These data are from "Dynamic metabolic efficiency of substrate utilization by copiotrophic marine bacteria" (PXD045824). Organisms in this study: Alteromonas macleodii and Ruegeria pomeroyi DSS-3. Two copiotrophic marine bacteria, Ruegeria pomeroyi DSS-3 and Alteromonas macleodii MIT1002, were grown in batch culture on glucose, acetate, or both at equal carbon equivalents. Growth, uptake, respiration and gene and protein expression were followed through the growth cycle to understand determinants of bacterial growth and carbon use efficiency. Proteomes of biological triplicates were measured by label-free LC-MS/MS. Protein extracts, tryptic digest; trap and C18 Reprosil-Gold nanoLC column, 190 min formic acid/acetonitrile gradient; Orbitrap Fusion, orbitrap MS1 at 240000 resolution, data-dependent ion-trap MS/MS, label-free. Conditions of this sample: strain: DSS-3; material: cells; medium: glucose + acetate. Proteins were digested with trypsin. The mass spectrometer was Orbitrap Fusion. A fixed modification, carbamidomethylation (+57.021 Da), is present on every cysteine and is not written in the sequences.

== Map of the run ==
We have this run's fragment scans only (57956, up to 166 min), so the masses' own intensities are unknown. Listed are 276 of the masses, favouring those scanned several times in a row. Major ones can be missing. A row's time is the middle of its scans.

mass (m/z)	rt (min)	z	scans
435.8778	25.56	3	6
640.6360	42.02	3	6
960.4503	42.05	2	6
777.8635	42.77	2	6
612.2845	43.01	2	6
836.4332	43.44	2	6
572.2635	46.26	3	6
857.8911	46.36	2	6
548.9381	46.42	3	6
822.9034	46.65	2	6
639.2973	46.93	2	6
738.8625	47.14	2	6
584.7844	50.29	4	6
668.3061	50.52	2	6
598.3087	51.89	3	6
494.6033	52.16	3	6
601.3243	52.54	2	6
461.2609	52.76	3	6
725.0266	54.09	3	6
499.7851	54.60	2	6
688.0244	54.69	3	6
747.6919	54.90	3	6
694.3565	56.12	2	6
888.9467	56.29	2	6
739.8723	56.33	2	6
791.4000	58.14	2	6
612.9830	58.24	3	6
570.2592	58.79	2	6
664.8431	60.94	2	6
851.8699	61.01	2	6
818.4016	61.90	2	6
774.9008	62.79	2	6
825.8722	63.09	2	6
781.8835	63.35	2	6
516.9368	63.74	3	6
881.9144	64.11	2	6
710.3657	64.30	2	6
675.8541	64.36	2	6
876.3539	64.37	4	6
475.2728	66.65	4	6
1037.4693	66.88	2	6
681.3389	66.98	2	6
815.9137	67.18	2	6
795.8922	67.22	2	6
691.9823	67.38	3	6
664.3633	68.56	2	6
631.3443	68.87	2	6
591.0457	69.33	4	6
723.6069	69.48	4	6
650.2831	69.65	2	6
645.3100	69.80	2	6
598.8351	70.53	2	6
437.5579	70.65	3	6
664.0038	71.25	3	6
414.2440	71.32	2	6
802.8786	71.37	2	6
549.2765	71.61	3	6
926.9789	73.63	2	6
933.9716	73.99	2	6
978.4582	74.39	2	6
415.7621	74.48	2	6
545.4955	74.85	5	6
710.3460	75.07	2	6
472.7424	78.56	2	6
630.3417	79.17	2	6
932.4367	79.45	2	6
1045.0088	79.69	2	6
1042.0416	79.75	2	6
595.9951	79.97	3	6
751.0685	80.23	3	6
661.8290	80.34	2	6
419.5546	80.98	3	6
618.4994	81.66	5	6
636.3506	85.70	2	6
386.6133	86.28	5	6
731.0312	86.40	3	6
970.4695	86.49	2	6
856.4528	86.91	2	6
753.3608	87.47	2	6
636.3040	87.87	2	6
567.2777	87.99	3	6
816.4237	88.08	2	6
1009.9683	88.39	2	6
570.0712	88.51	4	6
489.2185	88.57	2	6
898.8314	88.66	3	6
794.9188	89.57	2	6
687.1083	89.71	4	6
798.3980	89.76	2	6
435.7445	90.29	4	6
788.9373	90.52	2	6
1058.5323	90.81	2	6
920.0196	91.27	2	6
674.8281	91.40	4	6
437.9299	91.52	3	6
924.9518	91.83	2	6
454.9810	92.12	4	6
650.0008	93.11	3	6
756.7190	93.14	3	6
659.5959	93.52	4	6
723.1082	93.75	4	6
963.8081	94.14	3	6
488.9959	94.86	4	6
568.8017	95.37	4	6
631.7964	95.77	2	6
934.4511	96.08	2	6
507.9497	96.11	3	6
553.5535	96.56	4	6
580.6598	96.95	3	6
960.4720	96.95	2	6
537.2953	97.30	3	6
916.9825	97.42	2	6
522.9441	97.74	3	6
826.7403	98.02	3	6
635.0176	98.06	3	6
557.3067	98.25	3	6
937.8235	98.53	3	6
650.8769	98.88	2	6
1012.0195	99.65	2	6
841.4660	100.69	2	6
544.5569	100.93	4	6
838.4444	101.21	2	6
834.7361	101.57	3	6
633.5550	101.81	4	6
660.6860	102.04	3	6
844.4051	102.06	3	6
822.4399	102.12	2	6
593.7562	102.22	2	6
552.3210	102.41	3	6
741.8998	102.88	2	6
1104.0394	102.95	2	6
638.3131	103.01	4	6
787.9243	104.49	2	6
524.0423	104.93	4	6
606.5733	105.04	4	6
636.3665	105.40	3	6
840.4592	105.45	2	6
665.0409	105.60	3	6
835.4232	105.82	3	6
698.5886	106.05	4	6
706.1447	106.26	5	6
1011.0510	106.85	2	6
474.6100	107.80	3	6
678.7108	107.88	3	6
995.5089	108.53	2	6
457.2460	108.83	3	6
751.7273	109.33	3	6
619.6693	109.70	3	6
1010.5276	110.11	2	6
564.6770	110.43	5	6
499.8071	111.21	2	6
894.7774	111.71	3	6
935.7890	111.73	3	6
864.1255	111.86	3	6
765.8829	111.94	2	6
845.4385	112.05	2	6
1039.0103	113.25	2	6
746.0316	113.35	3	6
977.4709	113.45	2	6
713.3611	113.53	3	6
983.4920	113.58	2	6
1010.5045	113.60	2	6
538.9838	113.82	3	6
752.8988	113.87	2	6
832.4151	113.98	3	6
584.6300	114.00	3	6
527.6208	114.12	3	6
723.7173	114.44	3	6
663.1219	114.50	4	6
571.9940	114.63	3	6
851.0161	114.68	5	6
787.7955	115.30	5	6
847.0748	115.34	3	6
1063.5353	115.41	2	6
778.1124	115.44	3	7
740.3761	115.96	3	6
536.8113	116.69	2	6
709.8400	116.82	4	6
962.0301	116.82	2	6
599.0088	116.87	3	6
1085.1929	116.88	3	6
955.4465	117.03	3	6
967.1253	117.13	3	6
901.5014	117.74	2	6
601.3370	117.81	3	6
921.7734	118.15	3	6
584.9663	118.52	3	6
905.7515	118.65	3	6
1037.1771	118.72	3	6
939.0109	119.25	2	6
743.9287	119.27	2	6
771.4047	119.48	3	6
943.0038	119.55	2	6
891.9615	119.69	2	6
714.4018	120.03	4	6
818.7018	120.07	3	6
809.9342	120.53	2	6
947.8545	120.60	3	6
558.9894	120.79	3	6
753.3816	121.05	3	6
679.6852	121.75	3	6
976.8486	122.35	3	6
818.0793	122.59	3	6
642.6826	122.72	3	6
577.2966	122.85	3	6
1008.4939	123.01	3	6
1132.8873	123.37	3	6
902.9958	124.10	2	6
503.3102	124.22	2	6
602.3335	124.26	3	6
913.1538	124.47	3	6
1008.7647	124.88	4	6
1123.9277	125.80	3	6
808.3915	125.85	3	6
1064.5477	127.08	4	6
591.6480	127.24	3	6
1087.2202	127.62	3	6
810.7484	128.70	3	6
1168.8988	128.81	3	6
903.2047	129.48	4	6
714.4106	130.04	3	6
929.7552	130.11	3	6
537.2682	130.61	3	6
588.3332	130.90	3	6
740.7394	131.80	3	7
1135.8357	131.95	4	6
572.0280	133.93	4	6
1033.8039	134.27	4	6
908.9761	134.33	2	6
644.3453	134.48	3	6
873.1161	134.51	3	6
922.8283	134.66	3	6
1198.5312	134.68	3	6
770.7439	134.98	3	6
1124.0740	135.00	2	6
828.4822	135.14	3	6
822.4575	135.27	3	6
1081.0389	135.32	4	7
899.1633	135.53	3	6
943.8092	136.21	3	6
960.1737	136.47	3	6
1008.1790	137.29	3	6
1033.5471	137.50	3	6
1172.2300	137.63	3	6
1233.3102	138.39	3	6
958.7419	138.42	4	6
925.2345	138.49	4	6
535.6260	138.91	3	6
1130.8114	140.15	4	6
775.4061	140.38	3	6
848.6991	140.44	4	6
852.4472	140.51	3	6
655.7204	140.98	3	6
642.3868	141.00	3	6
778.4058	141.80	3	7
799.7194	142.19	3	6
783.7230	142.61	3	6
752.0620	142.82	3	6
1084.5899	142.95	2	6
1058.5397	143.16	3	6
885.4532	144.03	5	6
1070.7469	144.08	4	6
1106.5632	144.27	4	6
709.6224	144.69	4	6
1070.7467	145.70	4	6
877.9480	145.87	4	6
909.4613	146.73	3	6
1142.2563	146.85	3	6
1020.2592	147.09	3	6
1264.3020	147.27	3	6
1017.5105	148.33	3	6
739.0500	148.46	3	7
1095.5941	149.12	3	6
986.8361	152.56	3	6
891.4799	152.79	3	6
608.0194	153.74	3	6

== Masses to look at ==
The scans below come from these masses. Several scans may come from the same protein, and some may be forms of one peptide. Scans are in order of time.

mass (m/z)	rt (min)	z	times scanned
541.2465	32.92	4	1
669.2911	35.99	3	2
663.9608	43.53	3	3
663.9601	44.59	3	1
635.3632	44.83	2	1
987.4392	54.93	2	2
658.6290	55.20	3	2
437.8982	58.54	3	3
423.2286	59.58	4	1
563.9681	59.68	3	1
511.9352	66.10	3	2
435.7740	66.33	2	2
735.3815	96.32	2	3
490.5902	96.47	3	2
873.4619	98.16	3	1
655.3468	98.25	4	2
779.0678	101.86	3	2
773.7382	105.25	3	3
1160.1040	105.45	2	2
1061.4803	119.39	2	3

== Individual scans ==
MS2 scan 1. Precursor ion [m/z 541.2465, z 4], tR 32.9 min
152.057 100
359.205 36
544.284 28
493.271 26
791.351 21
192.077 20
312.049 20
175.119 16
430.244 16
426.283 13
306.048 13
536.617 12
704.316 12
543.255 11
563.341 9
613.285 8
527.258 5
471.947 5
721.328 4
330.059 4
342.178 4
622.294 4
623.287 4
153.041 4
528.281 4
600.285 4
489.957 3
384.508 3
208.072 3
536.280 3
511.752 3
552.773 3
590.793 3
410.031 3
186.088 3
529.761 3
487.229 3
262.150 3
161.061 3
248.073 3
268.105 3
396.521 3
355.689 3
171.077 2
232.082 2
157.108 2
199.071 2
Peak labels:
m/z 157.11: y1-H2O
m/z 175.12: y1
m/z 186.09: int. GQ
m/z 262.15: y2
m/z 342.18: y3-NH3
m/z 355.69: b6^2
m/z 359.21: y3
m/z 426.28: b4
m/z 430.24: y4
m/z 527.26: y5-NH3
m/z 543.26: b9^2
m/z 544.28: y5
m/z 563.34: b5
m/z 613.29: b11-H2O^2
m/z 622.29: b11^2
m/z 704.32: y6
m/z 721.33: b13-NH3^2
m/z 791.35: y7
Candidate peptides:
1) RGVLHM[Oxidation]M[Oxidation]NNTGQSCNAPSR | 0.99

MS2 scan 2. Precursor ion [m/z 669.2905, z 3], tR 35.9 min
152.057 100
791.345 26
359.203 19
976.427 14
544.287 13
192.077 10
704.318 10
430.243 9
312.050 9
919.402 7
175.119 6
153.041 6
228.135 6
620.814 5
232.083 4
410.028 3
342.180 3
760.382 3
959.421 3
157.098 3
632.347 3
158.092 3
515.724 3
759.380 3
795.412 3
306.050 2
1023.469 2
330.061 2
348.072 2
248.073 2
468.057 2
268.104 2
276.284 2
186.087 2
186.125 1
Relative to scan 1, the neutral mass is about 156.11 Da lighter. Shared peaks include scan 1's y1, y3, y4, y5, y6 and y7.
Peak labels:
m/z 157.10: b2
m/z 158.09: y1-NH3
m/z 175.12: y1
m/z 342.18: y3-NH3
m/z 359.20: y3
m/z 430.24: y4
m/z 515.72: b9^2
m/z 544.29: y5
m/z 704.32: y6
m/z 791.35: y7
m/z 919.40: y8
m/z 976.43: y9
m/z 1023.47: b10-CH4SO
Candidate peptides:
1) GVLHM[Oxidation]M[Oxidation]NNTGQSCNAPSR | 0.99

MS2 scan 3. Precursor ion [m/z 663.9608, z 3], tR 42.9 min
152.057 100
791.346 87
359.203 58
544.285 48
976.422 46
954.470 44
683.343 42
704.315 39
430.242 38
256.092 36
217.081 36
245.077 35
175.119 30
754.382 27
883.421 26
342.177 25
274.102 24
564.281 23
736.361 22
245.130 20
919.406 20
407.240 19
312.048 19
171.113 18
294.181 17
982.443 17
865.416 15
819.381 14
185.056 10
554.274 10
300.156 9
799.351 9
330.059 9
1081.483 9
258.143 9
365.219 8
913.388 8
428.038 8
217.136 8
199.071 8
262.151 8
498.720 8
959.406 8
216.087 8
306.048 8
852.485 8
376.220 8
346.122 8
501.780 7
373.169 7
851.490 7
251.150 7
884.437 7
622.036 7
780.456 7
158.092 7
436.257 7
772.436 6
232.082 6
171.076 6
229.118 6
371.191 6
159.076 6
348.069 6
Against scan 2, the neutral mass is about 15.99 Da lighter. Shared peaks include that scan's y1, y3, y4, y5, y6, y7, y8 and y9.
Peak labels:
m/z 158.09: y1-NH3
m/z 175.12: y1
m/z 262.15: y2
m/z 342.18: y3-NH3
m/z 359.20: y3
m/z 407.24: b4
m/z 430.24: y4
m/z 498.72: b9-H2O^2
m/z 544.29: y5
m/z 554.27: b5
m/z 704.32: y6
m/z 791.35: y7
m/z 799.35: b7
m/z 913.39: b8
m/z 919.41: y8
m/z 959.41: y9-NH3
m/z 976.42: y9
Candidate peptides:
1) GVLHM[Oxidation]MNNTGQSCNAPSR | 0.85
2) GVLHMM[Oxidation]NNTGQSCNAPSR | 0.10

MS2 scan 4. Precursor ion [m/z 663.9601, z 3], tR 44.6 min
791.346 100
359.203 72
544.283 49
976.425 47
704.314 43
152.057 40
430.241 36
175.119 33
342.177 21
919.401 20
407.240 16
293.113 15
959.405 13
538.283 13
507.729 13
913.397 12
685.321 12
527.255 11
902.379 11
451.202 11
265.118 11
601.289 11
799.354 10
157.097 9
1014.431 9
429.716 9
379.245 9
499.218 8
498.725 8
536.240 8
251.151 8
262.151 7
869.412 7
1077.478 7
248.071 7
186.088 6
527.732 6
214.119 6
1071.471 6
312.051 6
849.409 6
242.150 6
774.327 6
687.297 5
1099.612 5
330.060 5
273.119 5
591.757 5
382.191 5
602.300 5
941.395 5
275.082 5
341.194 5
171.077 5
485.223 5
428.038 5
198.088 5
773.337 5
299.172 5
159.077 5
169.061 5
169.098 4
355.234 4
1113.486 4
The same precursor as scan 3, but 2 min later. A modification may sit on another residue here, which would move the fragments between the two sites. Shared peaks include scan 3's y2, y3, y4, y5, y6, y7, y8 and y9.
Peak labels:
m/z 157.10: b2
m/z 159.08: int. TG
m/z 169.10: int. AP
m/z 175.12: y1
m/z 186.09: int. GQ
m/z 248.07: int. SC
m/z 251.15: int. LH
m/z 262.15: y2
m/z 273.12: int. NTG
m/z 275.08: int. CN
m/z 341.19: y3-H2O
m/z 342.18: y3-NH3
m/z 359.20: y3
m/z 379.25: a4
m/z 382.19: int. LHM
m/z 407.24: b4
m/z 430.24: y4
m/z 451.20: y8-H2O^2
m/z 498.73: b9-H2O^2
m/z 499.22: b9-NH3^2
m/z 507.73: b9^2
m/z 527.26: y5-NH3
m/z 536.24: b10^2
m/z 538.28: b5
m/z 544.28: y5
m/z 591.76: b11-NH3^2
m/z 685.32: b6
m/z 704.31: y6
m/z 773.34: y7-H2O
m/z 774.33: y7-NH3
m/z 791.35: y7
m/z 799.35: b7
m/z 849.41: b8-CH4SO
m/z 902.38: y8-NH3
m/z 913.40: b8
m/z 919.40: y8
m/z 959.41: y9-NH3
m/z 976.43: y9
m/z 1071.47: b10
m/z 1077.48: y10
Candidate peptides:
1) GVLHMM[Oxidation]NNTGQSCNAPSR | 0.95

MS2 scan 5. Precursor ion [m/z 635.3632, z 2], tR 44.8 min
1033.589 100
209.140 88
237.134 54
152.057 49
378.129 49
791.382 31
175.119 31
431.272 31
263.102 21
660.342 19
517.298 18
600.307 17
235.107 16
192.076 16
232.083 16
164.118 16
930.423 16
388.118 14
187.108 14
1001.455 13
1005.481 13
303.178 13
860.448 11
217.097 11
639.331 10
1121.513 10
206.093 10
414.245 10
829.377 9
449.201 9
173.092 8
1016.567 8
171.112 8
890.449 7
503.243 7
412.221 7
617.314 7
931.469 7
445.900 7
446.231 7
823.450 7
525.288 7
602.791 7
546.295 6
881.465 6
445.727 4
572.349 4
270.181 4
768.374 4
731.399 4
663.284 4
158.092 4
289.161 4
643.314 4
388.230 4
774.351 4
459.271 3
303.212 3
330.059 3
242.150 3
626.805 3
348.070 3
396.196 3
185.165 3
Peak labels:
m/z 158.09: y1-NH3
m/z 175.12: y1
m/z 209.14: a2
m/z 237.13: b2
m/z 270.18: int. LVG
m/z 303.18: y2
m/z 459.27: y4
m/z 517.30: y9^2
m/z 572.35: y5
m/z 823.45: y7
m/z 1016.57: y9-NH3
m/z 1033.59: y9
Candidate peptides:
1) HVPLNHLVGQR | 0.99
Further peaks fit a co-eluting peptide: FDDVMNDQRK, charge 2, m/z 634.29; its peaks: b2 263.10, y2 303.21, b3 378.13, y3 431.27, y4 546.30, y5 660.34, y6 791.38, y7 890.45, y8 1005.48

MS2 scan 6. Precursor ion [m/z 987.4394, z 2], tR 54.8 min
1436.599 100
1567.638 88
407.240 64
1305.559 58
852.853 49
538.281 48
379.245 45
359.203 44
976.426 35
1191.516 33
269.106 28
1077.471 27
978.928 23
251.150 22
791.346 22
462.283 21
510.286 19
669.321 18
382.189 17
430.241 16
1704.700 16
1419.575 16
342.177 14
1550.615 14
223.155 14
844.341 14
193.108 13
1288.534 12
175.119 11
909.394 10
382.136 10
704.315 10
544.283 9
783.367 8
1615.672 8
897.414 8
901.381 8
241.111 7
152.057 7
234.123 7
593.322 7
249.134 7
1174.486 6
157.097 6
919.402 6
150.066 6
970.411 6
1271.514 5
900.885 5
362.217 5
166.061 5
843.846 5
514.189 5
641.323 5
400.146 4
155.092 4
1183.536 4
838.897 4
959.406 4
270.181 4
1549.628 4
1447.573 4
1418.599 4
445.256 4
Relative to scan 4, this peptide measures about 15.99 Da lighter. The peaks in common include scan 4's y3, y4, y5, y6, y7, y8, y9 and y10. Shifted by that mass: scan 4's b6 to 669.32, b7 to 783.37, b8 to 897.41.
Peak labels:
m/z 157.10: b2
m/z 175.12: y1
m/z 223.16: int. LH-CO
m/z 241.11: int. HM-CO
m/z 251.15: int. LH
m/z 269.11: int. HM
m/z 270.18: b3
m/z 342.18: y3-NH3
m/z 359.20: y3
m/z 379.25: a4
m/z 382.19: int. LHM
m/z 400.15: int. HMM
m/z 407.24: b4
m/z 430.24: y4
m/z 510.29: a5
m/z 514.19: int. HMMN
m/z 538.28: b5
m/z 544.28: y5
m/z 641.32: a6
m/z 669.32: b6
m/z 704.32: y6
m/z 783.37: b7
m/z 791.35: y7
m/z 843.85: y15-H2O^2
m/z 844.34: y15-NH3^2
m/z 852.85: y15^2
m/z 897.41: b8
m/z 900.89: y16-NH3^2
m/z 901.38: y16-NH3^2+i
m/z 909.39: y16^2
m/z 919.40: y8
m/z 959.41: y9-NH3
m/z 976.43: y9
m/z 978.93: prec-NH3^2
m/z 1077.47: y10
m/z 1174.49: y11-NH3
m/z 1183.54: b11
m/z 1191.52: y11
m/z 1288.53: y12-NH3
m/z 1305.56: y12
m/z 1418.60: y13-H2O
m/z 1419.58: y13-NH3
m/z 1436.60: y13
m/z 1549.63: y14-H2O
m/z 1550.62: y14-NH3
m/z 1567.64: y14
m/z 1615.67: b15
m/z 1704.70: y15
Candidate peptides:
1) GVLHMMNNTGQSCNAPSR | 0.99

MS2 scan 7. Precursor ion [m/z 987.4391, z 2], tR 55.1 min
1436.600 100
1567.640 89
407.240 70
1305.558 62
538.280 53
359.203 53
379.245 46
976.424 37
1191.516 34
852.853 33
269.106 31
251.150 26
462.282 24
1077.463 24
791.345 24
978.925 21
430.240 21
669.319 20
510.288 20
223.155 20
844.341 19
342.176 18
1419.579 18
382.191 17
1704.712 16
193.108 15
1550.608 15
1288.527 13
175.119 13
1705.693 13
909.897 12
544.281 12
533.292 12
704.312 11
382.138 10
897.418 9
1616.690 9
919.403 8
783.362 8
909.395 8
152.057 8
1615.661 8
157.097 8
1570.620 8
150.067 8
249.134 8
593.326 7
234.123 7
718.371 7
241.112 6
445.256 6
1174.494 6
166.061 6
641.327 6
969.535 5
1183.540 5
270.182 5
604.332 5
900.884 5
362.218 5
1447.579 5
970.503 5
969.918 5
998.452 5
Same precursor as scan 6 and at about the same time. Shared peaks include that scan's y9, y11, y12, y13, y14, y15, y15^2 and y16^2.
Peak labels:
m/z 157.10: b2
m/z 175.12: y1
m/z 223.16: int. LH-CO
m/z 241.11: int. HM-CO
m/z 251.15: int. LH
m/z 269.11: int. HM
m/z 270.18: b3
m/z 342.18: y3-NH3
m/z 359.20: y3
m/z 379.25: a4
m/z 382.19: int. LHM
m/z 407.24: b4
m/z 430.24: y4
m/z 510.29: a5
m/z 538.28: b5
m/z 544.28: y5
m/z 641.33: a6
m/z 669.32: b6
m/z 704.31: y6
m/z 783.36: b7
m/z 791.35: y7
m/z 844.34: y15-NH3^2
m/z 852.85: y15^2
m/z 900.88: y16-NH3^2
m/z 909.40: y16^2
m/z 909.90: y16^2+i
m/z 919.40: y8
m/z 976.42: y9
m/z 978.93: prec-NH3^2
m/z 998.45: b9
m/z 1174.49: y11-NH3
m/z 1183.54: b11
m/z 1191.52: y11
m/z 1288.53: y12-NH3
m/z 1305.56: y12
m/z 1419.58: y13-NH3
m/z 1436.60: y13
m/z 1550.61: y14-NH3
m/z 1567.64: y14
m/z 1615.66: b15
m/z 1704.71: y15
Candidate peptides:
1) GVLHMMNNTGQSCNAPSR | 0.99

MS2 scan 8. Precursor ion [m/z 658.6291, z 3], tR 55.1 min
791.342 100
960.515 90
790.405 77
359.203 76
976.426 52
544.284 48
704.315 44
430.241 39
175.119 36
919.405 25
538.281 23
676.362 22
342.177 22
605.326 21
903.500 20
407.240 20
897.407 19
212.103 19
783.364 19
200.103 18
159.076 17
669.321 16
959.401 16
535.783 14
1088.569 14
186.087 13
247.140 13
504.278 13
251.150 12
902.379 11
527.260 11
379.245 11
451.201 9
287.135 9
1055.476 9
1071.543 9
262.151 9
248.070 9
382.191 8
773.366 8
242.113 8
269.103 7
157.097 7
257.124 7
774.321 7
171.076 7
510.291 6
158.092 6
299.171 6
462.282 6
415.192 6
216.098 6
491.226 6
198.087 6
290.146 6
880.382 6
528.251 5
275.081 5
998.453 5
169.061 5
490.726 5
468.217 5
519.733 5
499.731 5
Same neutral mass as scan 6, in a different charge state and at about the same time. Recurring here: scan 6's y1, y3, y4, y5, y6, y7, y8 and y9.
Peak labels:
m/z 157.10: b2
m/z 158.09: y1-NH3
m/z 175.12: y1
m/z 186.09: int. GQ
m/z 198.09: int. NT-H2O
m/z 216.10: int. NT
m/z 248.07: int. SC
m/z 251.15: int. LH
m/z 262.15: y2
m/z 275.08: int. CN
m/z 287.14: int. TGQ
m/z 342.18: y3-NH3
m/z 359.20: y3
m/z 379.25: a4
m/z 382.19: int. LHM
m/z 407.24: b4
m/z 430.24: y4
m/z 451.20: y8-H2O^2
m/z 490.73: b9-H2O^2
m/z 491.23: b9-H2O^2+i
m/z 499.73: b9^2
m/z 519.73: b10-NH3^2
m/z 527.26: y5-NH3
m/z 538.28: b5
m/z 544.28: y5
m/z 669.32: b6
m/z 704.32: y6
m/z 774.32: y7-NH3
m/z 783.36: b7
m/z 791.34: y7
m/z 880.38: b8-NH3
m/z 897.41: b8
m/z 902.38: y8-NH3
m/z 919.41: y8
m/z 959.40: y9-NH3
m/z 976.43: y9
m/z 998.45: b9
m/z 1055.48: b10
Candidate peptides:
1) GVLHMMNNTGQSCNAPSR | 0.99
Further peaks fit a co-eluting peptide: ASAQGINATTLDR, charge 2, m/z 659.34; its peaks: b2 159.08, y2 290.15, b5 415.19, y4 504.28, y5 605.33, y6 676.36, y7 790.41, y9 960.52, y10 1088.57

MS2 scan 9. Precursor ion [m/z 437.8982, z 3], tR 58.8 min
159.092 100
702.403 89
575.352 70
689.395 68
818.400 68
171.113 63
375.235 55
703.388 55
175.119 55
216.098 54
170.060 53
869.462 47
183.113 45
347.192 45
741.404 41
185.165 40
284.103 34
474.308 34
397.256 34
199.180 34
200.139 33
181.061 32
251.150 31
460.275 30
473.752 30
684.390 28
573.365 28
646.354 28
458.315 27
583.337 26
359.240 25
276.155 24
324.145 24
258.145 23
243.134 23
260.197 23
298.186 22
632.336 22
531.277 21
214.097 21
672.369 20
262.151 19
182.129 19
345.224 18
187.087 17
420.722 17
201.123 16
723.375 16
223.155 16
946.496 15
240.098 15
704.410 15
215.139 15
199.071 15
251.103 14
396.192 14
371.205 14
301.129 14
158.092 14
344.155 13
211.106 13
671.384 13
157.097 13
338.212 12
Peak labels:
m/z 159.09: imm W
m/z 199.07: b2-NH3
m/z 216.10: b2
m/z 260.20: y2
m/z 344.16: b3
m/z 371.21: y6^2
m/z 397.26: y3
m/z 583.34: y4
m/z 741.40: y6
m/z 869.46: y8
Candidate peptides:
1) SQQVGAGTWHLK | 0.99

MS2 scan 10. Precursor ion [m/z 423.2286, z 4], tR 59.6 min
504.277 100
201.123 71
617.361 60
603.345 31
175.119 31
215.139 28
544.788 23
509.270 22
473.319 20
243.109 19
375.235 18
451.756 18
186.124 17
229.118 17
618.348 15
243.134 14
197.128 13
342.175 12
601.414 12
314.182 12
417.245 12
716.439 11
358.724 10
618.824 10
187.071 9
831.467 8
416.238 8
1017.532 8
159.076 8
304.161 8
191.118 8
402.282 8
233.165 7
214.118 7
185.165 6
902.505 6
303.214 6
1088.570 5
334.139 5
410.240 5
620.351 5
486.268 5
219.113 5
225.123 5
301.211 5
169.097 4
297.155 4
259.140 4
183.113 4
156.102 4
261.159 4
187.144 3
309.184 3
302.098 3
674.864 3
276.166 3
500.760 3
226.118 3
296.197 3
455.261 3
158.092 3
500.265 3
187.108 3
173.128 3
Peak labels:
m/z 158.09: y1-NH3
m/z 175.12: y1
m/z 243.11: b3
m/z 301.21: y5^2
m/z 302.10: int. DAD
m/z 303.21: y2
m/z 314.18: a4
m/z 334.14: int. FAD
m/z 342.18: b4
m/z 358.72: y6^2
m/z 402.28: y3
m/z 416.24: y7^2
m/z 451.76: y8^2
m/z 455.26: b5
m/z 473.32: y4
m/z 500.27: y9-H2O^2
m/z 500.76: y9-NH3^2
m/z 509.27: y9^2
m/z 544.79: y10^2
m/z 601.41: y5
m/z 674.86: y12^2
m/z 716.44: y6
m/z 831.47: y7
m/z 902.51: y8
m/z 1017.53: y9
m/z 1088.57: y10
Candidate peptides:
1) GANVIFADADDKAVKR | 0.99

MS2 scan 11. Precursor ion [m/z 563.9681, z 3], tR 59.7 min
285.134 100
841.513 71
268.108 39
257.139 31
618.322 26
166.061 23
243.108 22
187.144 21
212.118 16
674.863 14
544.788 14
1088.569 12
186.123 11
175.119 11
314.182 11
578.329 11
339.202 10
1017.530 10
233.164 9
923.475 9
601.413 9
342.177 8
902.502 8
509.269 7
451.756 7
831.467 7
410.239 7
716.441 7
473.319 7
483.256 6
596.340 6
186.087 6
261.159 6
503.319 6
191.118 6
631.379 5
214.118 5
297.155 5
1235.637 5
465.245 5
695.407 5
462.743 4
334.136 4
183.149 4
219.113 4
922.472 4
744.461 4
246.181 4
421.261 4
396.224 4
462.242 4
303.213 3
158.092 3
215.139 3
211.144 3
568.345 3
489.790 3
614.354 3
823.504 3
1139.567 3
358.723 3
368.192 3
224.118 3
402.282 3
The same neutral mass as scan 10, at another charge and at about the same time. Shared peaks include that scan's y7, y8, y8^2, y9, y9^2, y10, y10^2 and y12^2.
Peak labels:
m/z 158.09: y1-NH3
m/z 175.12: y1
m/z 243.11: b3
m/z 303.21: y2
m/z 314.18: a4
m/z 342.18: b4
m/z 358.72: y6^2
m/z 402.28: y3
m/z 451.76: y8^2
m/z 473.32: y4
m/z 509.27: y9^2
m/z 544.79: y10^2
m/z 601.41: y5
m/z 618.32: y11^2
m/z 674.86: y12^2
m/z 716.44: y6
m/z 831.47: y7
m/z 902.50: y8
m/z 1017.53: y9
m/z 1088.57: y10
m/z 1235.64: y11
Candidate peptides:
1) GANVIFADADDKAVKR | 0.99
Further peaks fit a co-eluting peptide: FHPLQGSIVK, charge 2, m/z 563.32; its peaks: y2 246.18, b2 285.13, y5 503.32, y6 631.38, y7 744.46, y8 841.51

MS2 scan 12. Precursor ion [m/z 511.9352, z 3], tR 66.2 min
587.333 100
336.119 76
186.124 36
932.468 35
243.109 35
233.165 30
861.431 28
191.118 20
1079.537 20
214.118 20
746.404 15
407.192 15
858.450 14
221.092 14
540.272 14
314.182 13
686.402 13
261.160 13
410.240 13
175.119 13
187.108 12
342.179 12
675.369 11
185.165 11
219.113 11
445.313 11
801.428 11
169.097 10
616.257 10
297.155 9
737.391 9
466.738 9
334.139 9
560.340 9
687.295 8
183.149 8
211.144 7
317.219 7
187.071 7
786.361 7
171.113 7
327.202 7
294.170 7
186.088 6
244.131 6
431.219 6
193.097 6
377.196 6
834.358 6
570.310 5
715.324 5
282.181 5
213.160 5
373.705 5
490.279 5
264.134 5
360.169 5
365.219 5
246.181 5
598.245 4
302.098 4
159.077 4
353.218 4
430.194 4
Against scan 11, the neutral mass is about 156.10 Da lighter. The peaks in common include that scan's b3 and b4. Moved by the same mass: scan 11's y3 to 246.18 (y2 here), y4 to 317.22 (y3 here), y5 to 445.31 (y4 here), y6 to 560.34 (y5 here), y7 to 675.37 (y6 here).
Peak labels:
m/z 243.11: b3
m/z 246.18: y2
m/z 302.10: int. DAD
m/z 314.18: a4
m/z 317.22: y3
m/z 327.20: int. NVI
m/z 334.14: int. FAD
m/z 342.18: b4
m/z 373.71: y7^2
m/z 430.19: int. ADDK
m/z 431.22: y8^2
m/z 445.31: y4
m/z 466.74: y9^2
m/z 540.27: y10^2
m/z 560.34: y5
m/z 675.37: y6
m/z 746.40: y7
m/z 861.43: y8
m/z 932.47: y9
m/z 1079.54: y10
Candidate peptides:
1) GANVIFADADDKAVK | 0.99
Further peaks fit a co-eluting peptide: YGDVPIMAR, charge 2, m/z 511.26; its peaks: y1 175.12, b2 221.09, b3 336.12, y3 377.20, y4 490.28, y5 587.33, y6 686.40, y7 801.43, y8 858.45

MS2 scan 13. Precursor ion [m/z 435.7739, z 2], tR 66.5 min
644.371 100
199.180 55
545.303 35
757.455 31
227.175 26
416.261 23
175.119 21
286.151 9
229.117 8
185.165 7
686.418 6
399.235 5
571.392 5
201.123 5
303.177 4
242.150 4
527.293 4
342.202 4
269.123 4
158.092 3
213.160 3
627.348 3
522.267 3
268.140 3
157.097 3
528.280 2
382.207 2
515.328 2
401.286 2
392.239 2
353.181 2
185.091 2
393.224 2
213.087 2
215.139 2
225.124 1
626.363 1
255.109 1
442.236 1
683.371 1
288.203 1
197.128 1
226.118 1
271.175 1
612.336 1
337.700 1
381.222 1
Peak labels:
m/z 158.09: y1-NH3
m/z 175.12: y1
m/z 185.17: int. LV-CO
m/z 199.18: a2
m/z 201.12: int. VE-CO
m/z 213.16: int. LV
m/z 227.18: b2
m/z 229.12: int. VE
m/z 242.15: int. LQ
m/z 286.15: y2-NH3
m/z 303.18: y2
m/z 342.20: int. LVE
m/z 399.24: y3-NH3
m/z 416.26: y3
m/z 527.29: y4-H2O
m/z 528.28: y4-NH3
m/z 545.30: y4
m/z 626.36: y5-H2O
m/z 627.35: y5-NH3
m/z 644.37: y5
m/z 757.46: y6
Candidate peptides:
1) ILVELQR | 0.90
Further peaks fit a co-eluting peptide: KPTGIDAVEFAR, charge 3, m/z 435.24; its peaks: y3 393.22, y4 522.27, b6 612.34, b7 683.37

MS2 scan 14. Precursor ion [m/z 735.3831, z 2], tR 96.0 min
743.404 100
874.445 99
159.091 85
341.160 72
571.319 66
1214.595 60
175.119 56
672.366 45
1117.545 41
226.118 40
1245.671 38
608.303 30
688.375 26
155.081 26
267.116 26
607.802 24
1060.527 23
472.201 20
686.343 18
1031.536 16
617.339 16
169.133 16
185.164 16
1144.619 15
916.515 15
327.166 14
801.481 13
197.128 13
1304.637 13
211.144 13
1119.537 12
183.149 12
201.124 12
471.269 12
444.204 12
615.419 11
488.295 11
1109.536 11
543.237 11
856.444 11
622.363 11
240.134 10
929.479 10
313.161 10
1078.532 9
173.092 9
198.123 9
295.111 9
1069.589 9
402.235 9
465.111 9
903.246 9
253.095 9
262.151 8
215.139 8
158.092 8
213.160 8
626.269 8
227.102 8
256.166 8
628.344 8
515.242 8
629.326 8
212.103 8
Peak labels:
m/z 155.08: int. PG
m/z 158.09: y1-NH3
m/z 159.09: imm W
m/z 169.13: int. PV-CO
m/z 173.09: int. AT
m/z 175.12: y1
m/z 183.15: int. LP-CO
m/z 197.13: int. PV
m/z 211.14: int. LP
m/z 256.17: b3
m/z 341.16: int. PGW
m/z 472.20: int. PGWM
m/z 543.24: int. PGWMA
m/z 571.32: y5
m/z 607.80: y11^2
m/z 608.30: y11^2+i
m/z 672.37: y6
m/z 743.40: y7
m/z 874.45: y8
m/z 1060.53: y9
m/z 1117.55: y10
m/z 1214.60: y11
Candidate peptides:
1) AALPGWMATPVAER | 0.99

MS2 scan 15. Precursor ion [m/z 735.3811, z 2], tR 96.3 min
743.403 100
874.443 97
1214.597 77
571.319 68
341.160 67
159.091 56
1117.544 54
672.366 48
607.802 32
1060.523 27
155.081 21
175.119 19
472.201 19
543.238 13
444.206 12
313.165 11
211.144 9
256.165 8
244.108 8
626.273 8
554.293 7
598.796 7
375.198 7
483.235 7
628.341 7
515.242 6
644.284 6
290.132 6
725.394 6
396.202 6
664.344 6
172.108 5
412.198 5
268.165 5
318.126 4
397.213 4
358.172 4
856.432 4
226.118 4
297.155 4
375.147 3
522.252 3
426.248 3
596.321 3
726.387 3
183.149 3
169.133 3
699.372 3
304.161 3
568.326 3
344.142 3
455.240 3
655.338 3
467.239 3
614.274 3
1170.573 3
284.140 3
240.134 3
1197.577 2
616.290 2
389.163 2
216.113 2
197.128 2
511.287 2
Same precursor as scan 14 and at about the same time. The peaks in common include that scan's y5, y6, y7, y8, y9, y10, y11 and y11^2.
Peak labels:
m/z 155.08: int. PG
m/z 159.09: imm W
m/z 169.13: int. PV-CO
m/z 175.12: y1
m/z 183.15: int. LP-CO
m/z 197.13: int. PV
m/z 211.14: int. LP
m/z 216.11: int. GW-CO
m/z 244.11: int. GW
m/z 256.17: b3
m/z 268.17: int. LPG
m/z 290.13: int. WM-CO
m/z 304.16: y2
m/z 318.13: int. WM
m/z 341.16: int. PGW
m/z 358.17: y3-NH3
m/z 375.15: int. GWM
m/z 375.20: y3
m/z 389.16: int. WMA
m/z 472.20: int. PGWM
m/z 522.25: y9-NH3^2
m/z 543.24: int. PGWMA
m/z 554.29: y5-NH3
m/z 568.33: a6
m/z 571.32: y5
m/z 596.32: b6
m/z 598.80: y11-H2O^2
m/z 607.80: y11^2
m/z 644.28: int. PGWMAT
m/z 655.34: y6-NH3
m/z 664.34: y12^2
m/z 672.37: y6
m/z 725.39: y7-H2O
m/z 743.40: y7
m/z 856.43: y8-H2O
m/z 874.44: y8
m/z 1060.52: y9
m/z 1117.54: y10
m/z 1197.58: y11-NH3
m/z 1214.60: y11
Candidate peptides:
1) AALPGWMATPVAER | 0.99

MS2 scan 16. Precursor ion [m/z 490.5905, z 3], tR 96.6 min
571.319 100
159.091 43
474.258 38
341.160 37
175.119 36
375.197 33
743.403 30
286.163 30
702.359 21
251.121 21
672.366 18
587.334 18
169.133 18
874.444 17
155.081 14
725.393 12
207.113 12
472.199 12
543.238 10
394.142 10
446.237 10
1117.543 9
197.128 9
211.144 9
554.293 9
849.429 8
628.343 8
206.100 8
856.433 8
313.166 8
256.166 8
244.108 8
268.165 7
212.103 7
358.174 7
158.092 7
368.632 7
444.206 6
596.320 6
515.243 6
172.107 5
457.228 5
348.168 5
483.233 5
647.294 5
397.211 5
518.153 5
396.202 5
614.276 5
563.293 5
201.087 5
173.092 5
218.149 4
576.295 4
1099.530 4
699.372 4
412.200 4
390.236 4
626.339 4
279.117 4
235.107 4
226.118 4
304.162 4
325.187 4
The same neutral mass as scan 14, in a different charge state. Shared peaks include scan 14's b3, y1, y5, y6, y7, y8 and y10.
Peak labels:
m/z 155.08: int. PG
m/z 158.09: y1-NH3
m/z 159.09: imm W
m/z 169.13: int. PV-CO
m/z 173.09: int. AT
m/z 175.12: y1
m/z 197.13: int. PV
m/z 201.09: int. AE
m/z 211.14: int. LP
m/z 244.11: int. GW
m/z 256.17: b3
m/z 268.17: int. LPG
m/z 286.16: y5^2
m/z 304.16: y2
m/z 341.16: int. PGW
m/z 358.17: y3-NH3
m/z 375.20: y3
m/z 472.20: int. PGWM
m/z 543.24: int. PGWMA
m/z 554.29: y5-NH3
m/z 571.32: y5
m/z 596.32: b6
m/z 672.37: y6
m/z 725.39: y7-H2O
m/z 743.40: y7
m/z 856.43: y8-H2O
m/z 874.44: y8
m/z 1099.53: y10-H2O
m/z 1117.54: y10
Candidate peptides:
1) AALPGWMATPVAER | 0.99

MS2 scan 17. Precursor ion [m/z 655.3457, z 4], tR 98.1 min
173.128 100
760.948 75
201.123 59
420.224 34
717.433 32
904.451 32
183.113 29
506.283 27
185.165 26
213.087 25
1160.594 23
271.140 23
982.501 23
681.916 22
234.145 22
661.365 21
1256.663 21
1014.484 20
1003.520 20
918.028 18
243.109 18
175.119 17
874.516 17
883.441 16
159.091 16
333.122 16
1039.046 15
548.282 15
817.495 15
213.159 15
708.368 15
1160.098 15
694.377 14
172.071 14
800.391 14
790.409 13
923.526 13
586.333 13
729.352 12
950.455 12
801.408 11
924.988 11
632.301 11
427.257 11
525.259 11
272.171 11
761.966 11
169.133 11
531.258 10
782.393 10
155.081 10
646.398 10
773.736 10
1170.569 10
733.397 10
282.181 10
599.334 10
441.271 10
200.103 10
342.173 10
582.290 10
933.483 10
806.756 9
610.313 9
Peak labels:
m/z 155.08: int. GP
m/z 159.09: imm W
m/z 172.07: int. GN
m/z 173.13: a2
m/z 183.11: b2-H2O
m/z 201.12: b2
m/z 234.15: y2
m/z 243.11: int. GNA
m/z 282.18: b3-H2O
m/z 420.22: y3
m/z 531.26: y4-NH3
m/z 548.28: y4
m/z 661.37: y5
m/z 773.74: y21^3
m/z 790.41: y6
m/z 806.76: y22^3
m/z 904.45: y7
m/z 924.99: y16^2
m/z 982.50: y17^2
m/z 1003.52: y8
m/z 1039.05: y18^2
m/z 1160.10: y21^2
m/z 1160.59: y21^2+i
m/z 1256.66: y11
Candidate peptides:
1) VTVGNALDEGRHIGPVVNELQWSK | 0.99
Further peaks fit a co-eluting peptide: QAAPDVPLGVMTFEPHPR, charge 3, m/z 654.67; its peaks: y1 175.12, b2 200.10, b3 271.14, y2 272.17, y4 506.28, b6 582.29, y6 782.39, y7 883.44, y8 1014.48, y10 1170.57

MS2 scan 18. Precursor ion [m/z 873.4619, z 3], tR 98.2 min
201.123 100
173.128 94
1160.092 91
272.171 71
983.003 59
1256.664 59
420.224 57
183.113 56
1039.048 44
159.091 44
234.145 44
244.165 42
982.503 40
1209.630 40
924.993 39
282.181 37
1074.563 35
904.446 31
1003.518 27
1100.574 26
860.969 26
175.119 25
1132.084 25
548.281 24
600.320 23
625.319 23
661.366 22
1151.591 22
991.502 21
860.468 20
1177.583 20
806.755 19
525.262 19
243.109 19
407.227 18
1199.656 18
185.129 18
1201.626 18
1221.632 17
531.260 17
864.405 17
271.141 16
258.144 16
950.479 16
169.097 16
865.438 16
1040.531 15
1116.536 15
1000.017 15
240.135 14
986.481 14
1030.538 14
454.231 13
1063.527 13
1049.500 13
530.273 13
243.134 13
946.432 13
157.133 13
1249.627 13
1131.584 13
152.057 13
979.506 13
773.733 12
Same neutral mass as scan 17, at another charge and at about the same time. The peaks in common include scan 17's y8, y11, y16^2, y17^2, y18^2, y21^2, y21^3 and y22^3.
Peak labels:
m/z 157.13: int. AL-CO
m/z 159.09: imm W
m/z 173.13: a2
m/z 183.11: b2-H2O
m/z 185.13: int. AL
m/z 201.12: b2
m/z 234.15: y2
m/z 240.14: int. TVG-H2O
m/z 243.11: int. GNA
m/z 243.13: int. EL
m/z 258.14: int. TVG
m/z 271.14: int. VGN
m/z 282.18: b3-H2O
m/z 420.22: y3
m/z 454.23: b5-NH3
m/z 525.26: b6-NH3
m/z 530.27: y4-H2O
m/z 531.26: y4-NH3
m/z 548.28: y4
m/z 600.32: y10^2
m/z 625.32: b12^2
m/z 661.37: y5
m/z 773.73: y21^3
m/z 806.76: y22^3
m/z 860.47: y15^2
m/z 860.97: y15^2+i
m/z 904.45: y7
m/z 924.99: y16^2
m/z 979.51: b19^2
m/z 982.50: y17^2
m/z 983.00: y17^2+i
m/z 1003.52: y8
m/z 1030.54: y18-NH3^2
m/z 1039.05: y18^2
m/z 1074.56: y19^2
m/z 1131.58: y20^2
m/z 1132.08: y20^2+i
m/z 1151.59: y21-NH3^2
m/z 1160.09: y21^2
m/z 1209.63: y22^2
m/z 1221.63: a12
m/z 1249.63: b12
m/z 1256.66: y11
Candidate peptides:
1) VTVGNALDEGRHIGPVVNELQWSK | 0.99

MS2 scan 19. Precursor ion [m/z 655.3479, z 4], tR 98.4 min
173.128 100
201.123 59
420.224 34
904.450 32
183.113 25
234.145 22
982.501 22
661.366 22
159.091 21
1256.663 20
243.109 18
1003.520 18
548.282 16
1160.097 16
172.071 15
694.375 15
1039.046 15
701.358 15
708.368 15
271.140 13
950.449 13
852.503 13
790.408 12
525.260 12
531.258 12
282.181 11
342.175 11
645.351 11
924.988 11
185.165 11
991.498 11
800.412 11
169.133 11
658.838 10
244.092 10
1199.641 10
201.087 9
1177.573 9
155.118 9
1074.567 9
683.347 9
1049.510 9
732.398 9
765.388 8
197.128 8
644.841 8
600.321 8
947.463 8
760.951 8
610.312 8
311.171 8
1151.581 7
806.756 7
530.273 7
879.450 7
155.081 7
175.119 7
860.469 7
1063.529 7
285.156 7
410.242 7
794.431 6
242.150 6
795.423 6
The same neutral mass as scan 18, at another charge and at about the same time. Shared peaks include that scan's y11, y15^2, y16^2, y17^2, y18^2, y19^2, y21^2 and y22^3.
Peak labels:
m/z 155.08: int. GP
m/z 159.09: imm W
m/z 169.13: int. PV-CO
m/z 172.07: int. GN
m/z 173.13: a2
m/z 183.11: b2-H2O
m/z 197.13: int. PV
m/z 201.12: b2
m/z 234.15: y2
m/z 242.15: int. LQ
m/z 243.11: int. GNA
m/z 244.09: int. NE
m/z 271.14: int. VGN
m/z 282.18: b3-H2O
m/z 342.18: int. VGNA
m/z 410.24: int. PVVN
m/z 420.22: y3
m/z 530.27: y4-H2O
m/z 531.26: y4-NH3
m/z 548.28: y4
m/z 600.32: y10^2
m/z 661.37: y5
m/z 701.36: b14-H2O^2
m/z 790.41: y6
m/z 806.76: y22^3
m/z 860.47: y15^2
m/z 904.45: y7
m/z 924.99: y16^2
m/z 982.50: y17^2
m/z 1003.52: y8
m/z 1039.05: y18^2
m/z 1074.57: y19^2
m/z 1151.58: y21-NH3^2
m/z 1160.10: y21^2
m/z 1199.64: y10
m/z 1256.66: y11
Candidate peptides:
1) VTVGNALDEGRHIGPVVNELQWSK | 0.99

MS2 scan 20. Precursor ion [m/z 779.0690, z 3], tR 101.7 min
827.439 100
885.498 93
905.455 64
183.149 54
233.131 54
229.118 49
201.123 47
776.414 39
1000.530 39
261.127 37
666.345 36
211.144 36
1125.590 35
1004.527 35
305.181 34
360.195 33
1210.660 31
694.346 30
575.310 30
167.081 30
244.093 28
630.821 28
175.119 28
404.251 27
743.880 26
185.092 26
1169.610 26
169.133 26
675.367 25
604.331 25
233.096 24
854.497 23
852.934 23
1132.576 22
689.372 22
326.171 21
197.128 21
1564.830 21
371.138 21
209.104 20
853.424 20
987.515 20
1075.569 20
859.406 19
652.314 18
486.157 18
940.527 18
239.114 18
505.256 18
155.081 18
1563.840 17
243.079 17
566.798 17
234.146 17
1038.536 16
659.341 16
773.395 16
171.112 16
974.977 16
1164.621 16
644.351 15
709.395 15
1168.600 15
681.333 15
Peak labels:
m/z 197.13: b2-CH4SO
m/z 233.13: a2
m/z 234.15: y2
m/z 261.13: b2
m/z 305.18: y3
m/z 360.20: b3
m/z 404.25: y4
m/z 566.80: b9^2
m/z 604.33: y6
m/z 630.82: b10^2
m/z 644.35: b5
m/z 659.34: y18^3
m/z 666.35: b11^2
m/z 675.37: y7
m/z 773.40: prec-NH3^3
m/z 776.41: y8
m/z 854.50: b7
m/z 905.46: y9
m/z 987.52: y10-NH3
m/z 1000.53: b8-NH3
m/z 1004.53: y10
m/z 1075.57: y11
m/z 1132.58: b9
Candidate peptides:
1) M[Oxidation]LVQRPIYDQAVETAAEVASK | 0.99

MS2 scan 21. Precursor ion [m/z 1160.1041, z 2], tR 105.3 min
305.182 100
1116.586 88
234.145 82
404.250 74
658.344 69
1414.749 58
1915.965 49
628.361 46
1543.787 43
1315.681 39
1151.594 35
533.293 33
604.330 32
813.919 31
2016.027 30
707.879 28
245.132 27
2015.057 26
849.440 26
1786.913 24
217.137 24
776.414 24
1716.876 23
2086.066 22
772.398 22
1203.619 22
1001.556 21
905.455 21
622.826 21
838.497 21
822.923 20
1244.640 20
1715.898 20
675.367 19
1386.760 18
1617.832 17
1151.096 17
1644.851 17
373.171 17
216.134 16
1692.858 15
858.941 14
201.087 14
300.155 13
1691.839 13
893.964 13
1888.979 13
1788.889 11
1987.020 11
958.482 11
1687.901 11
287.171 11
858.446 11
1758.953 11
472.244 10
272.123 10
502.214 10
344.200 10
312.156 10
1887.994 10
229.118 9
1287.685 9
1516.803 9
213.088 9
Against scan 20, this peptide measures about 15.99 Da lighter. Shared peaks include that scan's y2, y3, y4, y6, y7, y8 and y9. Shifted by that mass: scan 20's b2 to 245.13, b3 to 344.20, b5 to 628.36, b7 to 838.50, b9 to 1116.59.
Peak labels:
m/z 201.09: int. AE
m/z 216.13: y2-H2O
m/z 217.14: a2
m/z 229.12: int. VE
m/z 234.15: y2
m/z 245.13: b2
m/z 272.12: int. AAE
m/z 287.17: y3-H2O
m/z 300.16: int. AVE
m/z 305.18: y3
m/z 344.20: b3
m/z 373.17: int. ETAA
m/z 404.25: y4
m/z 533.29: y5
m/z 604.33: y6
m/z 622.83: b10^2
m/z 628.36: b5
m/z 658.34: b11^2
m/z 675.37: y7
m/z 707.88: b12^2
m/z 772.40: b13^2
m/z 776.41: y8
m/z 813.92: b14-H2O^2
m/z 822.92: b14^2
m/z 838.50: b7
m/z 849.44: b15-H2O^2
m/z 858.45: b15^2
m/z 858.94: b15^2+i
m/z 893.96: b16^2
m/z 905.46: y9
m/z 958.48: b17^2
m/z 1001.56: b8
m/z 1116.59: b9
m/z 1151.10: prec-H2O^2
m/z 1151.59: prec-NH3^2
m/z 1203.62: y12
m/z 1244.64: b10
m/z 1287.69: a11
m/z 1315.68: b11
m/z 1386.76: a12
m/z 1414.75: b12
m/z 1543.79: b13
m/z 1644.85: b14
m/z 1691.84: y16
m/z 1786.91: b16
m/z 1915.97: b17
m/z 2086.07: b19
Candidate peptides:
1) MLVQRPIYDQAVETAAEVASK | 0.99

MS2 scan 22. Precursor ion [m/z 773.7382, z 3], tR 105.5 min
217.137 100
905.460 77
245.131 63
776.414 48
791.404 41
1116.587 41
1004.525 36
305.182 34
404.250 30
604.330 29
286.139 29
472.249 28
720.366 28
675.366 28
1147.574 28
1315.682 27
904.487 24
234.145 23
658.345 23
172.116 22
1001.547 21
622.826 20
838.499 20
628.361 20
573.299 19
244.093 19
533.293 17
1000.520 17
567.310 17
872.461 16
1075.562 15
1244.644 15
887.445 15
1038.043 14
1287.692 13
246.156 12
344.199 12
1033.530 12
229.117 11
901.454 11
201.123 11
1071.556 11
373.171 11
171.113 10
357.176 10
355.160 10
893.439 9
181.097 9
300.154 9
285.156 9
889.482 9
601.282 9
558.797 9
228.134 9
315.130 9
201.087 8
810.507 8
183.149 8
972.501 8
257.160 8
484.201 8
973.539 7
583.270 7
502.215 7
Same neutral mass as scan 21, in a different charge state and at about the same time. Recurring here: scan 21's y2, y3, y4, y5, y6, y7, y8 and y9.
Peak labels:
m/z 171.11: int. AV
m/z 201.09: int. AE
m/z 201.12: int. VE-CO
m/z 217.14: a2
m/z 228.13: int. VQ
m/z 229.12: int. VE
m/z 234.15: y2
m/z 244.09: int. DQ
m/z 245.13: b2
m/z 300.15: int. AVE
m/z 305.18: y3
m/z 315.13: int. DQA
m/z 344.20: b3
m/z 373.17: int. ETAA
m/z 404.25: y4
m/z 533.29: y5
m/z 558.80: b9^2
m/z 604.33: y6
m/z 622.83: b10^2
m/z 628.36: b5
m/z 658.35: b11^2
m/z 675.37: y7
m/z 776.41: y8
m/z 838.50: b7
m/z 887.45: y9-H2O
m/z 905.46: y9
m/z 1004.53: y10
m/z 1038.04: y19^2
m/z 1075.56: y11
m/z 1116.59: b9
m/z 1244.64: b10
m/z 1287.69: a11
m/z 1315.68: b11
Candidate peptides:
1) MLVQRPIYDQAVETAAEVASK | 0.99

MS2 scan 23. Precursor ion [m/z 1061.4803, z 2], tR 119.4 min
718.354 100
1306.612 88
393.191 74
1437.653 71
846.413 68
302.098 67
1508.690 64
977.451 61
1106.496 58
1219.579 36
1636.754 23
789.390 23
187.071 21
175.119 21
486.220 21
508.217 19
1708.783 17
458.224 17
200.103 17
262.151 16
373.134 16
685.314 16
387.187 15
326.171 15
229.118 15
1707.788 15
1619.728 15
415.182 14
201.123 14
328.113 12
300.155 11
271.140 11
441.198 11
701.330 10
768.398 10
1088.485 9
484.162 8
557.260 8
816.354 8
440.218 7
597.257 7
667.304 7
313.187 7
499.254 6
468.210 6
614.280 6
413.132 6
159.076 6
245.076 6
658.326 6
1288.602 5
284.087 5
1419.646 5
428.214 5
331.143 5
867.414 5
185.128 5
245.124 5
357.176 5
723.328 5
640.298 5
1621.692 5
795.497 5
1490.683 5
Peak labels:
m/z 159.08: a2
m/z 175.12: y1
m/z 185.13: int. LA
m/z 187.07: b2
m/z 200.10: int. AQ
m/z 201.12: int. SL
m/z 229.12: int. DL
m/z 245.08: int. ED
m/z 245.12: y2-NH3
m/z 262.15: y2
m/z 271.14: int. AQA
m/z 284.09: b3-H2O
m/z 300.16: int. DLA
m/z 302.10: b3
m/z 313.19: int. LAQ
m/z 326.17: int. PID
m/z 331.14: int. QAM
m/z 387.19: a4
m/z 393.19: y3
m/z 415.18: b4
m/z 428.21: int. DLAQ
m/z 458.22: a5
m/z 468.21: b5-H2O
m/z 486.22: b5
m/z 508.22: y4
m/z 597.26: b6-NH3
m/z 614.28: b6
m/z 667.30: b7-H2O
m/z 685.31: b7
m/z 701.33: y6-NH3
m/z 718.35: y6
m/z 789.39: y7
m/z 816.35: b8
m/z 846.41: y8
m/z 977.45: y9
m/z 1088.49: y10-H2O
m/z 1106.50: y10
m/z 1219.58: y11
m/z 1288.60: y12-H2O
m/z 1306.61: y12
m/z 1419.65: y13-H2O
m/z 1437.65: y13
m/z 1490.68: y14-H2O
m/z 1508.69: y14
m/z 1619.73: y15-NH3
m/z 1636.75: y15
m/z 1707.79: y16
m/z 1708.78: y16+i
Candidate peptides:
1) GEDLAQAMSLEMGAPIDMSR | 0.99

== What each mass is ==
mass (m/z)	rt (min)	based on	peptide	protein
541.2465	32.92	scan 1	RGVLHM[Oxidation]M[Oxidation]NNTGQSCNAPSR	Aldehyde dehydrogenase family protein (Q5LN30)
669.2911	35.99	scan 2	GVLHM[Oxidation]M[Oxidation]NNTGQSCNAPSR	Aldehyde dehydrogenase family protein (Q5LN30)
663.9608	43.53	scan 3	GVLHM[Oxidation]MNNTGQSCNAPSR (site uncertain)	Aldehyde dehydrogenase family protein (Q5LN30)
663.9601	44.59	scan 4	GVLHMM[Oxidation]NNTGQSCNAPSR	Aldehyde dehydrogenase family protein (Q5LN30)
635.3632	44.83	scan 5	HVPLNHLVGQR	MOSC domain protein (Q5LL53)
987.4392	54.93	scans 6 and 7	GVLHMMNNTGQSCNAPSR	Aldehyde dehydrogenase family protein (Q5LN30)
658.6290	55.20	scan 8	GVLHMMNNTGQSCNAPSR	Aldehyde dehydrogenase family protein (Q5LN30)
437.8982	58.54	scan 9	SQQVGAGTWHLK	Aldehyde dehydrogenase family protein (Q5LN30)
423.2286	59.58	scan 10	GANVIFADADDKAVKR	Aldehyde dehydrogenase family protein (Q5LN30)
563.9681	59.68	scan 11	GANVIFADADDKAVKR	Aldehyde dehydrogenase family protein (Q5LN30)
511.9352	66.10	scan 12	GANVIFADADDKAVK	Aldehyde dehydrogenase family protein (Q5LN30)
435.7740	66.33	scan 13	ILVELQR	Transcriptional regulator, AsnC family (Q5LQ65)
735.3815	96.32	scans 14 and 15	AALPGWMATPVAER	Aldehyde dehydrogenase family protein (Q5LN30)
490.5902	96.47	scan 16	AALPGWMATPVAER	Aldehyde dehydrogenase family protein (Q5LN30)
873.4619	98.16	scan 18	VTVGNALDEGRHIGPVVNELQWSK	Aldehyde dehydrogenase family protein (Q5LN30)
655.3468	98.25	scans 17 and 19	VTVGNALDEGRHIGPVVNELQWSK	Aldehyde dehydrogenase family protein (Q5LN30)
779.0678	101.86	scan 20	M[Oxidation]LVQRPIYDQAVETAAEVASK	Aldehyde dehydrogenase family protein (Q5LN30)
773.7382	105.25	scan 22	MLVQRPIYDQAVETAAEVASK	Aldehyde dehydrogenase family protein (Q5LN30)
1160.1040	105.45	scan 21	MLVQRPIYDQAVETAAEVASK	Aldehyde dehydrogenase family protein (Q5LN30)
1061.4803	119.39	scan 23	GEDLAQAMSLEMGAPIDMSR	Aldehyde dehydrogenase family protein (Q5LN30)

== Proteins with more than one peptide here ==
- Scans 1, 2, 3, 4, 6, 7, 8, 9, 10, 11, 12, 14, 15, 16, 17, 18, 19, 20, 21, 22 and 23: 9 peptides of Aldehyde dehydrogenase family protein (SPO3382, Q5LN30). These scans cover residues 53-66, 81-112 and 254-332 of its 479 residues.